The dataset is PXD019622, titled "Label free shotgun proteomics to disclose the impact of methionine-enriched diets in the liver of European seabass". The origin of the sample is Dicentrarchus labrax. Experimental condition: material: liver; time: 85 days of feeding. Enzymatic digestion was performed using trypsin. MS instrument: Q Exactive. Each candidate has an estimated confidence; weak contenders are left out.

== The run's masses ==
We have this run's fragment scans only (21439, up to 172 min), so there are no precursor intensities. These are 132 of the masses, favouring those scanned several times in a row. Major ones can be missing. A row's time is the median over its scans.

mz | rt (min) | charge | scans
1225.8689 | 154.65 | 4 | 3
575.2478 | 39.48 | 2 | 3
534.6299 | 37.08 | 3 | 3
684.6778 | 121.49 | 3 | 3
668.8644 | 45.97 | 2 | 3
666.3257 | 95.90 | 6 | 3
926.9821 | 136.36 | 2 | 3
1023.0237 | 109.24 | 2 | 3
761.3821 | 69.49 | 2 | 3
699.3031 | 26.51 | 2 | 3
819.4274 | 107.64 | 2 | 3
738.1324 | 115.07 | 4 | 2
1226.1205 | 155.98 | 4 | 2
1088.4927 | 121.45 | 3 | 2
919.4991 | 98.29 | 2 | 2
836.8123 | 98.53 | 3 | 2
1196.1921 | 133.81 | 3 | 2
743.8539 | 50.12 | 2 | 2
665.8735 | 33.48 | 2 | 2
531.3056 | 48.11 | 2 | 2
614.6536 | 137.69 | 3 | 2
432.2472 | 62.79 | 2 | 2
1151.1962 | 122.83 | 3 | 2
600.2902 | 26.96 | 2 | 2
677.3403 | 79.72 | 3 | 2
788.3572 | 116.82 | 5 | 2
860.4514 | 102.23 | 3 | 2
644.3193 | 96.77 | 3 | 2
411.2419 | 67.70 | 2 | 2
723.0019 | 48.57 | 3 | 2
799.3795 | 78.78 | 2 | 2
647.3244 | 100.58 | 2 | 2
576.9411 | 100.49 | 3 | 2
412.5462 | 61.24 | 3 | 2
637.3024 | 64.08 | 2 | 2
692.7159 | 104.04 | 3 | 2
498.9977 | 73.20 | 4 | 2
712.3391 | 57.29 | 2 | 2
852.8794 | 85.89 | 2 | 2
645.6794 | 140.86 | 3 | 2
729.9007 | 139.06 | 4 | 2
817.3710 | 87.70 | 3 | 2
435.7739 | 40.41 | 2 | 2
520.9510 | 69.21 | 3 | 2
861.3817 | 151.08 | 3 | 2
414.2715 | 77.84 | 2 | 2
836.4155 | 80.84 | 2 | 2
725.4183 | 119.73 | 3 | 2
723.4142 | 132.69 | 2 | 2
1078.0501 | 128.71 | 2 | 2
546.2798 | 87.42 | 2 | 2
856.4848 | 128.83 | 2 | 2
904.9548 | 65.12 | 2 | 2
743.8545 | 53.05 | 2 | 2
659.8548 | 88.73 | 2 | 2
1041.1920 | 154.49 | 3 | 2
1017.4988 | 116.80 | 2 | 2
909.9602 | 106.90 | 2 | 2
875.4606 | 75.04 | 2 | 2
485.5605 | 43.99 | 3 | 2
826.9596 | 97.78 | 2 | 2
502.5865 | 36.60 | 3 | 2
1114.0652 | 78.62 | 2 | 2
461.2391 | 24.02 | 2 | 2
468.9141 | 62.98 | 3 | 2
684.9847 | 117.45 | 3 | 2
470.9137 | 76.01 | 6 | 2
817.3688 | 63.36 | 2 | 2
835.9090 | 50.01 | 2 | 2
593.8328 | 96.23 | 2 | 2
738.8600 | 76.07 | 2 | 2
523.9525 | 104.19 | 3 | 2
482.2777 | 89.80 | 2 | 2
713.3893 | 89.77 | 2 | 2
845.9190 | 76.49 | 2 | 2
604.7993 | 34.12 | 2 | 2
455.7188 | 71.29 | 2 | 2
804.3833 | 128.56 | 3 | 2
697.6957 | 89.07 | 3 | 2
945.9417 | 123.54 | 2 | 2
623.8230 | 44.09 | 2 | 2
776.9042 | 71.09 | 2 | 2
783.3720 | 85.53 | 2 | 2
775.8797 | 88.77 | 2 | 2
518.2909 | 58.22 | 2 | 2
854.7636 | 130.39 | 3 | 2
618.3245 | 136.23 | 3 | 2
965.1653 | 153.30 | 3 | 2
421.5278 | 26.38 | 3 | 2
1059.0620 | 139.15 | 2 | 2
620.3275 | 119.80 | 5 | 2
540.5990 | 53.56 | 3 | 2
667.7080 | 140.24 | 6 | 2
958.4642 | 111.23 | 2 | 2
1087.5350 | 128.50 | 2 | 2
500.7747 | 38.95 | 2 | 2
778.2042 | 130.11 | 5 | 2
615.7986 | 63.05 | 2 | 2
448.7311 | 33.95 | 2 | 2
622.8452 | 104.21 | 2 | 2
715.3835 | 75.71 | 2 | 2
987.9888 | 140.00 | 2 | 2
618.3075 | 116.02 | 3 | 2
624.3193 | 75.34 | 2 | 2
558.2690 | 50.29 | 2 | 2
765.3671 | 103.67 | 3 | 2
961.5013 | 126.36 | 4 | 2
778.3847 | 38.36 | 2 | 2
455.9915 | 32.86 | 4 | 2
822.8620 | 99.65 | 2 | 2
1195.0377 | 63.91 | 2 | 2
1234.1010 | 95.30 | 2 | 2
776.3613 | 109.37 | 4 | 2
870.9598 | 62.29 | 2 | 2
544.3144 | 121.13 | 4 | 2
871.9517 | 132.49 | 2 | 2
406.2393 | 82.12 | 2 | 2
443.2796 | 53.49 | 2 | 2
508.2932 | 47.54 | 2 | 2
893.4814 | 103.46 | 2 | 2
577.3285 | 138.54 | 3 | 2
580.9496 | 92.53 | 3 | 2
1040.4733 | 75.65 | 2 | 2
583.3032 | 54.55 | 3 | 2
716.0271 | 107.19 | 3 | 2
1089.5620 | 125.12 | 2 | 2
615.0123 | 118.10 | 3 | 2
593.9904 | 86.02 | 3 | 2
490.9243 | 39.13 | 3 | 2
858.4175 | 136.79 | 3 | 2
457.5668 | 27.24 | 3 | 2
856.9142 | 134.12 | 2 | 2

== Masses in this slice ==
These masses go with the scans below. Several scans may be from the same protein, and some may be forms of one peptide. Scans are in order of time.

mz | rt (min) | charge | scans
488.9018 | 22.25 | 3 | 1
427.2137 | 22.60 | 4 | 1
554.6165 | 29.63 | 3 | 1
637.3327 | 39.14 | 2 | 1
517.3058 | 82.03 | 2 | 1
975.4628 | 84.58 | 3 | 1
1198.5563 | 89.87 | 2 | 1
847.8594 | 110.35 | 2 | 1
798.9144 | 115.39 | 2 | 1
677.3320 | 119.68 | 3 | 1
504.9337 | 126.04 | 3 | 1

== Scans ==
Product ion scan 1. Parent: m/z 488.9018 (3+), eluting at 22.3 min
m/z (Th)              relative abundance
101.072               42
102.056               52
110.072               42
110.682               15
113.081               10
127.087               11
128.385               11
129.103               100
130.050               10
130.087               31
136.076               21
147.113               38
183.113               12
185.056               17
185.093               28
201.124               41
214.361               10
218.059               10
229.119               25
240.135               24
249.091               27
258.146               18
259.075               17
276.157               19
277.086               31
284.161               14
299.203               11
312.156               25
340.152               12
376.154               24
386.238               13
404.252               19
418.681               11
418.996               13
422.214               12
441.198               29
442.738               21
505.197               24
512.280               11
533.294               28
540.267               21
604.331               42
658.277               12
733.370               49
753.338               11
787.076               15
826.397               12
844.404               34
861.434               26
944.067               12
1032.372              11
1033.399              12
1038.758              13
Assignment: M[+15.9949]EVEVQEAEKEK (0.99)
Source protein: 26S proteasome non-ATPase regulatory subunit 1 (psmd1, A0A8P4KFW8)
What each peak is: 147.113: y1 | 276.157: y2 | 404.252: y3 | 533.294: y4 | 604.331: y5 | 733.370: y6 | 861.434: y7 | 277.086: b2 | 376.154: b3 | 505.197: b4 | 129.103: y1-H2O | 130.087: y1-NH3 | 258.146: y2-H2O | 386.238: y3-H2O | 844.404: y7-NH3 | 422.214: y7-H2O^2 | 259.075: b2-H2O | 312.156: b3-CH4SO | 441.198: b4-CH4SO | 540.267: b5-CH4SO | 249.091: a2 | 101.072: Q immonium | 102.056: E immonium

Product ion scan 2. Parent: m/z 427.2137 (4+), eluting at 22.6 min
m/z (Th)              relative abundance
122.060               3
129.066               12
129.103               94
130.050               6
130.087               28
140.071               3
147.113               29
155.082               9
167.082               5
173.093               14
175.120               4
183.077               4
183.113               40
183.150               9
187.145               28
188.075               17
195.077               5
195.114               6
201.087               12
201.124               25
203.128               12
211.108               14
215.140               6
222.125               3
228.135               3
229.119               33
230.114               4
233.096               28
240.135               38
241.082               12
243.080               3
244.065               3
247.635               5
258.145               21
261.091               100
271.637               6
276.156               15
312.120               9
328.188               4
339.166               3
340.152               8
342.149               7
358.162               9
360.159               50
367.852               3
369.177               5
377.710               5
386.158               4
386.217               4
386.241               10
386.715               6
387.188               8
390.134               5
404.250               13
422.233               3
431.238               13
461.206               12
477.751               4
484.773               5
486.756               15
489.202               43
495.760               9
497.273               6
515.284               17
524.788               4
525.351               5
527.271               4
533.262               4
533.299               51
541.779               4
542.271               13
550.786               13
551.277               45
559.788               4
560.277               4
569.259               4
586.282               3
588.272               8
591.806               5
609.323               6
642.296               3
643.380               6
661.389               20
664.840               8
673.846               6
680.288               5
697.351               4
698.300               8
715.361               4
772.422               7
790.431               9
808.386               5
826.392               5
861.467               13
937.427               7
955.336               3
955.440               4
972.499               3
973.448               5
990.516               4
Relative to scan 1, this peptide measures about 241.14 Da heavier. Recurring here: scan 1's y1, y2, y3 and y4.
Assignment: MEVEVQEAEKEKEK (0.99)
Source protein: 26S proteasome non-ATPase regulatory subunit 1 (psmd1, A0A8P4KFW8)
What each peak is: 147.113: y1 | 276.156: y2 | 404.250: y3 | 533.299: y4 | 661.389: y5 | 790.431: y6 | 861.467: y7 | 431.238: y7^2 | 990.516: y8 | 495.760: y8^2 | 559.788: y9^2 | 609.323: y10^2 | 673.846: y11^2 | 261.091: b2 | 360.159: b3 | 489.202: b4 | 588.272: b5 | 129.103: y1-H2O | 130.087: y1-NH3 | 258.145: y2-H2O | 386.241: y3-H2O | 515.284: y4-H2O | 643.380: y5-H2O | 772.422: y6-H2O | 386.715: y6-H2O^2 | 422.233: y7-H2O^2 | 972.499: y8-H2O | 486.756: y8-H2O^2 | 550.786: y9-H2O^2 | 551.277: y9-NH3^2 | 664.840: y11-H2O^2 | 243.080: b2-H2O | 342.149: b3-H2O | 233.096: a2 | 461.206: a4 | 560.277: a5 | 173.093: int EA-CO | 183.077: int EA-H2O | 201.087: int EA | 201.124: int EV-CO | 211.108: int EV-H2O | 228.135: int VQ | 229.119: int EV | 328.188: int VEV | 340.152: int EVE-H2O | 358.162: int EVE | 369.177: int EKE-H2O | 387.188: int EKE

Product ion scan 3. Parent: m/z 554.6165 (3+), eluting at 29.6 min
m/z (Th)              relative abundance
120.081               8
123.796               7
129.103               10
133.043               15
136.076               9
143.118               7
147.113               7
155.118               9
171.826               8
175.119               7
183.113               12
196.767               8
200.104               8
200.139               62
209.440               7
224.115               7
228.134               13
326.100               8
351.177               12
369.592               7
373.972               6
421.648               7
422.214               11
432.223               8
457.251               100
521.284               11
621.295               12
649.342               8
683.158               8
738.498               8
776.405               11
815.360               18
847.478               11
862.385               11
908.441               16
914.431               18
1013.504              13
Assignment: NIVNHAVVNEDPNAR (0.90)
Source protein: Kinesin family member 13Ba (kif13ba, A0A8C4HNN5)
What each peak is: 175.119: y1 | 457.251: y4 | 815.360: y7 | 914.431: y8 | 1013.504: y9 | 228.134: b2 | 649.342: b6 | 847.478: b8 | 200.139: a2 | 351.177: int VNH | 422.214: int VNHA

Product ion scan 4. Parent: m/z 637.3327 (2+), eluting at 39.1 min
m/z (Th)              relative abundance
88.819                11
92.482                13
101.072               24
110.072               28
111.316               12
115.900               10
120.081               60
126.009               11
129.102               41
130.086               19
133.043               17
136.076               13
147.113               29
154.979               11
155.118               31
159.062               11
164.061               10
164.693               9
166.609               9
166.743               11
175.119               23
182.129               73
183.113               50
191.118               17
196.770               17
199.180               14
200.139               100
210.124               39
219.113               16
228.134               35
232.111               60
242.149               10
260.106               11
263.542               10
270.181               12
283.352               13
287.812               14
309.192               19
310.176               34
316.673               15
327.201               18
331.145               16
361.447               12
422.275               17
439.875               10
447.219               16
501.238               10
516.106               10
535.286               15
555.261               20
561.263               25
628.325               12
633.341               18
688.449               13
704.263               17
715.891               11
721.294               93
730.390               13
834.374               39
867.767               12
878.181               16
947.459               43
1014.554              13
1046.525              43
Assignment: no reliable match

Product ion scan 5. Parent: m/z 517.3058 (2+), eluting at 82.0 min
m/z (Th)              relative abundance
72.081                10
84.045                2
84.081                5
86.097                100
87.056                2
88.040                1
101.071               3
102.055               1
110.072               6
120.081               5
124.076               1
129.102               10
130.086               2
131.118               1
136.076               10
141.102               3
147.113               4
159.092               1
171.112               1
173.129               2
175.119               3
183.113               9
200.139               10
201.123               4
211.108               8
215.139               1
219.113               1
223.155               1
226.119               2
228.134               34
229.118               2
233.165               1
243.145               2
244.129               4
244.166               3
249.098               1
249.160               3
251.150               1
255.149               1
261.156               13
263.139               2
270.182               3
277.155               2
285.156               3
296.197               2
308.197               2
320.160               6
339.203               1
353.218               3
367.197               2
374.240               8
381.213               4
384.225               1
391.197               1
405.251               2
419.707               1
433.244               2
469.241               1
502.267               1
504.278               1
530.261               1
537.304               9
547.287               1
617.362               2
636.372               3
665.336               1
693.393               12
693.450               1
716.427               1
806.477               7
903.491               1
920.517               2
Assignment: INLGVYLNK (0.99)
Source protein: exo-alpha-sialidase (LOC127355164, A0A8C4EHT5)
What each peak is: 147.113: y1 | 261.156: y2 | 374.240: y3 | 537.304: y4 | 636.372: y5 | 693.393: y6 | 806.477: y7 | 920.517: y8 | 228.134: b2 | 129.102: y1-H2O | 130.086: y1-NH3 | 243.145: y2-H2O | 244.129: y2-NH3 | 903.491: y8-NH3 | 211.108: b2-NH3 | 381.213: b4-NH3 | 200.139: a2 | 171.112: int LG | 249.160: int YL-CO | 263.139: int VY | 270.182: int LGV | 277.155: int YL | 285.156: int NLG | 320.160: int GVY | 384.225: int NLGV | 391.197: int YLN | 433.244: int LGVY | 72.081: V immonium | 84.081: K-NH3 immonium | 86.097: L/I immonium | 87.056: N immonium | 136.076: Y immonium

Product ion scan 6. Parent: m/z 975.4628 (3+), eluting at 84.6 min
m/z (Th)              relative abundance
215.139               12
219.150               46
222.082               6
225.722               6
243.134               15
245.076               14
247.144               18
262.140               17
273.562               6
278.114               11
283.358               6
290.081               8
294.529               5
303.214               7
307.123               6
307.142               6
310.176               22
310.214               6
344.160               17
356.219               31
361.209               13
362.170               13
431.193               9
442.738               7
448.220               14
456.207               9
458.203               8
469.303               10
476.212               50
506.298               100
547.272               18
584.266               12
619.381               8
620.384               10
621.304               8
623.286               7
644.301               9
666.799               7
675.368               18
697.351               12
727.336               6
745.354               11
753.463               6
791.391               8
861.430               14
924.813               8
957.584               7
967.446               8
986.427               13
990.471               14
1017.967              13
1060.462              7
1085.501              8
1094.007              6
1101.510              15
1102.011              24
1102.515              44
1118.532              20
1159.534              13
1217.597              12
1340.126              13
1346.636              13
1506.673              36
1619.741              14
Assignment: VFPTYNPATGEQIC[+57.0215]EVQEADKADVDK (0.99)
Source protein: Aldehyde dehydrogenase 1 family, member A2 (A0A8C4GT73)
What each peak is: 262.140: y2 | 361.209: y3 | 547.272: y5 | 675.368: y6 | 861.430: y8 | 990.471: y9 | 1118.532: y10 | 1217.597: y11 | 1346.636: y12 | 1506.673: y13 | 1619.741: y14 | 967.446: y17^2 | 1017.967: y18^2 | 1102.011: y20^2 | 247.144: b2 | 1101.510: y10-NH3 | 1159.534: b11-H2O | 219.150: a2 | 344.160: int PTY-H2O | 362.170: int PTY | 456.207: int PATGE | 476.212: int PTYN | 584.266: int PATGEQ | 644.301: int PTYNPA | 1102.515: y20^2 isotope

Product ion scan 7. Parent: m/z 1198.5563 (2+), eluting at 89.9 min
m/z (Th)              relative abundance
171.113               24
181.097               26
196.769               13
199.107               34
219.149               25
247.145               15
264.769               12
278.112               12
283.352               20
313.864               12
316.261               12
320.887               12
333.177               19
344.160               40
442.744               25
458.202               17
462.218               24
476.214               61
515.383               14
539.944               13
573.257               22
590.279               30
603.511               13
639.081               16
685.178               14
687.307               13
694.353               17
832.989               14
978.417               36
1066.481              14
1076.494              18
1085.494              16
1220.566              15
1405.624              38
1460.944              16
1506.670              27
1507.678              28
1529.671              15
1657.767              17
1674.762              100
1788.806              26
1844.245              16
Assignment: VFPTYNPATGEQIC[+57.0215]EVQEADK (0.90)
Source protein: Aldehyde dehydrogenase 1 family, member A2 (A0A8C4GT73)
What each peak is: 333.177: y3 | 462.218: y4 | 590.279: y5 | 978.417: y8 | 1405.624: y12 | 1506.670: y13 | 1674.762: y15 | 1788.806: y16 | 247.145: b2 | 1066.481: y19-H2O^2 | 219.149: a2 | 171.113: int PT-CO | 181.097: int PT-H2O | 199.107: int PT | 278.112: int YN | 476.214: int PTYN | 1507.678: y13 isotope

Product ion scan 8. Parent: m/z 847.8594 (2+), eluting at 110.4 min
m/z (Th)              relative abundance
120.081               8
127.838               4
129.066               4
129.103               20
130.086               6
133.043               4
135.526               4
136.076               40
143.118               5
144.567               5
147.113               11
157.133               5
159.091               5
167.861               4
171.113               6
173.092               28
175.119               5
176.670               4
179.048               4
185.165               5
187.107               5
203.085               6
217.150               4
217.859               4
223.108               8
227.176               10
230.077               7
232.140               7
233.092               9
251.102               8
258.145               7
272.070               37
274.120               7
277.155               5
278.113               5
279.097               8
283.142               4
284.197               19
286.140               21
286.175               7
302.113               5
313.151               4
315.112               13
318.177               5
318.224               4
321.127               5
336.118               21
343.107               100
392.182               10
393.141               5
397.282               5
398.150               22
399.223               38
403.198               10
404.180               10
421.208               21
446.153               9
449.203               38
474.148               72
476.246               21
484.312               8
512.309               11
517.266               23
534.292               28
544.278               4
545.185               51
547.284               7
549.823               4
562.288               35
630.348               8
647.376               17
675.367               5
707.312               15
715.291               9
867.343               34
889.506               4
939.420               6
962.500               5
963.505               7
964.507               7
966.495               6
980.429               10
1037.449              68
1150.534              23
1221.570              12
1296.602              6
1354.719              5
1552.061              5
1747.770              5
Assignment: C[+39.9949]GAAMALGIC[+57.0215]C[+57.0215]AGTGNK (0.70); else other (0.30)
Source protein: 26S proteasome non-ATPase regulatory subunit 1 (psmd1, A0A8P4KFW8), if the peptide is right
What each peak is: 147.113: y1 | 318.177: y3 | 476.246: y5 | 547.284: y6 | 707.312: y7 | 867.343: y8 | 980.429: y9 | 1037.449: y10 | 1150.534: y11 | 1221.570: y12 | 272.070: b3 | 343.107: b4 | 474.148: b5 | 545.185: b6 | 715.291: b8 | 129.103: y1-H2O | 130.086: y1-NH3 | 315.112: a4 | 446.153: a5 | 274.120: int AAM | 284.197: int LGI | 133.043: C(cam) immonium

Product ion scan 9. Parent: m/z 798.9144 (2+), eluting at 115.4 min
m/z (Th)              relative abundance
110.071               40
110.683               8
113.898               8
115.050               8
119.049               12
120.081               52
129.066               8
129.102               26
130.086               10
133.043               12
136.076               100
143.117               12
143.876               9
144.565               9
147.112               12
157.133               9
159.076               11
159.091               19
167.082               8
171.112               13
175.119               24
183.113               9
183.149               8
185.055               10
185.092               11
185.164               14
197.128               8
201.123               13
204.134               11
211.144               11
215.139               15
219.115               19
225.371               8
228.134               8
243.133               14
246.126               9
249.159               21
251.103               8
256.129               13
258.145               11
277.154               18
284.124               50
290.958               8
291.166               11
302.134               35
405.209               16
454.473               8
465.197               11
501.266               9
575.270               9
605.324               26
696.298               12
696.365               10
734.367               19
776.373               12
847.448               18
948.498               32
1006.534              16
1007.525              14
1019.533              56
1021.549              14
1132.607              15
Assignment: DSVYLATIESLNSGK (0.90)
Source protein: Aldehyde dehydrogenase 1 family, member A2 (A0A8C4GT73)
What each peak is: 147.112: y1 | 204.134: y2 | 291.166: y3 | 405.209: y4 | 605.324: y6 | 734.367: y7 | 847.448: y8 | 948.498: y9 | 1019.533: y10 | 302.134: b3 | 465.197: b4 | 129.102: y1-H2O | 130.086: y1-NH3 | 501.266: y5-NH3 | 185.055: b2-H2O | 284.124: b3-H2O | 183.113: int SL-H2O | 197.128: int TI-H2O | 201.123: int SL | 215.139: int TI | 228.134: int LN | 243.133: int IE | 249.159: int YL-CO | 277.154: int YL | 136.076: Y immonium

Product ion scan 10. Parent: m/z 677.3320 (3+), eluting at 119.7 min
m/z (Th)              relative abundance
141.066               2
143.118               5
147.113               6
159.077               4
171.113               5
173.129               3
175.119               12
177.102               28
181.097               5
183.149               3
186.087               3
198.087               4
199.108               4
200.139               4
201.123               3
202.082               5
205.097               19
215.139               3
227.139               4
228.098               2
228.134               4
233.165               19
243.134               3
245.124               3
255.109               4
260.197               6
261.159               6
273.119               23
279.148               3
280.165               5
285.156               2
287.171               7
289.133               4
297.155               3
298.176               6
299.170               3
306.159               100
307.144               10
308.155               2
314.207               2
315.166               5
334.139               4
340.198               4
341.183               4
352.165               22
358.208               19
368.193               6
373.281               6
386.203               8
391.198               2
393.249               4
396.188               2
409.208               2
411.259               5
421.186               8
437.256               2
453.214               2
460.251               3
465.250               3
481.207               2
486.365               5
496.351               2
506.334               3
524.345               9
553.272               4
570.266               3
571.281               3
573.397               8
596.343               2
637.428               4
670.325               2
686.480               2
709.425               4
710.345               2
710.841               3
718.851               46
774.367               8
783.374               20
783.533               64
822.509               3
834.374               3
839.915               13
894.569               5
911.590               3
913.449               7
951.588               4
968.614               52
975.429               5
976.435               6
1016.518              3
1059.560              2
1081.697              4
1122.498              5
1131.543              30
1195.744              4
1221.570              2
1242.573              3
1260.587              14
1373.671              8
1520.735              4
Assignment: GFFIEPTVFSNVRDDMR (0.99)
Source protein: Aldehyde dehydrogenase 1 family, member A2 (A0A8C4GT73)
What each peak is: 175.119: y1 | 306.159: y2 | 421.186: y3 | 453.214: y7^2 | 570.266: y9^2 | 670.325: y11^2 | 718.851: y12^2 | 783.374: y13^2 | 839.915: y14^2 | 913.449: y15^2 | 205.097: b2 | 352.165: b3 | 465.250: b4 | 289.133: y2-NH3 | 975.429: y8-NH3 | 1122.498: y9-NH3 | 710.345: y12-NH3^2 | 177.102: a2 | 437.256: a4 | 280.165: int PTV-H2O | 298.176: int PTV | 710.841: y12-NH3^2 isotope | 976.435: y8-NH3 isotope

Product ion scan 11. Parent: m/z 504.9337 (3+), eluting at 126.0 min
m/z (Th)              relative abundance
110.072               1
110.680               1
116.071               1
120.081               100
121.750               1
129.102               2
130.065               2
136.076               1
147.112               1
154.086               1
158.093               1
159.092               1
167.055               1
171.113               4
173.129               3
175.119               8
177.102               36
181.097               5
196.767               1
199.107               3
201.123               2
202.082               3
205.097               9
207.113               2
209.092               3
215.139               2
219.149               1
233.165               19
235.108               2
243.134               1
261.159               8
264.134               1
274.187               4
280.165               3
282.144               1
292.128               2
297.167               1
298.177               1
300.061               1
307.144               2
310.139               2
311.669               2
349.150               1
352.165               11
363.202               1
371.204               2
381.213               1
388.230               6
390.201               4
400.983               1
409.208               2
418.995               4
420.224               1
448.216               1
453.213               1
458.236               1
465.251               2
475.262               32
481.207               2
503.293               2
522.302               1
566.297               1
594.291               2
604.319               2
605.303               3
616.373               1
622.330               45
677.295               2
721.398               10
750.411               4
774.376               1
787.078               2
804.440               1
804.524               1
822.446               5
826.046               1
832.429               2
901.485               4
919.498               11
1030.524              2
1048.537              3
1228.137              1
Compared with scan 10, this peptide measures about 517.19 Da lighter. Shared peaks include scan 10's b2, b3, b4 and y1. Moved by the same mass, divided by the ion's charge: that scan's y9^2 to 311.669 (y5^2 here).
Assignment: GFFIEPTVFSNVR (0.99)
Source protein: Aldehyde dehydrogenase 1 family, member A2 (A0A8C4GT73)
What each peak is: 175.119: y1 | 274.187: y2 | 388.230: y3 | 475.262: y4 | 622.330: y5 | 311.669: y5^2 | 721.398: y6 | 822.446: y7 | 919.498: y8 | 1048.537: y9 | 205.097: b2 | 352.165: b3 | 465.251: b4 | 594.291: b5 | 158.093: y1-NH3 | 371.204: y3-NH3 | 458.236: y4-NH3 | 604.319: y5-H2O | 605.303: y5-NH3 | 804.440: y7-H2O | 901.485: y8-H2O | 1030.524: y9-H2O | 774.376: b7-H2O | 177.102: a2 | 566.297: a5 | 171.113: int PT-CO | 173.129: int TV-CO | 181.097: int PT-H2O | 199.107: int PT | 201.123: int TV | 202.082: int SN | 207.113: int FS-CO | 215.139: int IE-CO | 233.165: int FI-CO | 235.108: int FS | 243.134: int IE | 261.159: int FI | 280.165: int PTV-H2O | 298.177: int PTV | 349.150: int FSN | 390.201: int FIE | 448.216: int VFSN | 120.081: F immonium

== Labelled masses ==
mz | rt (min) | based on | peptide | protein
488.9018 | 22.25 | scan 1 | M[+15.9949]EVEVQEAEKEK | psmd1
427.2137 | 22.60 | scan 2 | MEVEVQEAEKEKEK | psmd1
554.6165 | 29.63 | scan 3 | NIVNHAVVNEDPNAR | kif13ba
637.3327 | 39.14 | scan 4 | unknown | -
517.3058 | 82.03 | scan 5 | INLGVYLNK | exo-alpha-sialidase (A0A8C4EHT5)
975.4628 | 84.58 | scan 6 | VFPTYNPATGEQIC[+57.0215]EVQEADKADVDK | Aldehyde dehydrogenase 1 family, member A2 (A0A8C4GT73)
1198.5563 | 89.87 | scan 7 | VFPTYNPATGEQIC[+57.0215]EVQEADK | Aldehyde dehydrogenase 1 family, member A2 (A0A8C4GT73)
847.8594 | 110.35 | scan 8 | C[+39.9949]GAAMALGIC[+57.0215]C[+57.0215]AGTGNK (uncertain) | psmd1, if the peptide is right
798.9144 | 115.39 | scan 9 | DSVYLATIESLNSGK | Aldehyde dehydrogenase 1 family, member A2 (A0A8C4GT73)
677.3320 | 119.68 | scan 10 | GFFIEPTVFSNVRDDMR | Aldehyde dehydrogenase 1 family, member A2 (A0A8C4GT73)
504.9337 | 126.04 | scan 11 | GFFIEPTVFSNVR | Aldehyde dehydrogenase 1 family, member A2 (A0A8C4GT73)

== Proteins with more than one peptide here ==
- Scans 1 and 2: 2 peptides of 26S proteasome non-ATPase regulatory subunit 1 (psmd1, A0A8P4KFW8). These scans cover residues 855-868 of its 977 residues. Scan 8 may belong here too.
- Scans 6, 7, 9, 10 and 11: 5 peptides of Aldehyde dehydrogenase 1 family, member A2 (A0A8C4GT73). These scans cover residues 82-107, 144-158 and 424-440 of its 546 residues.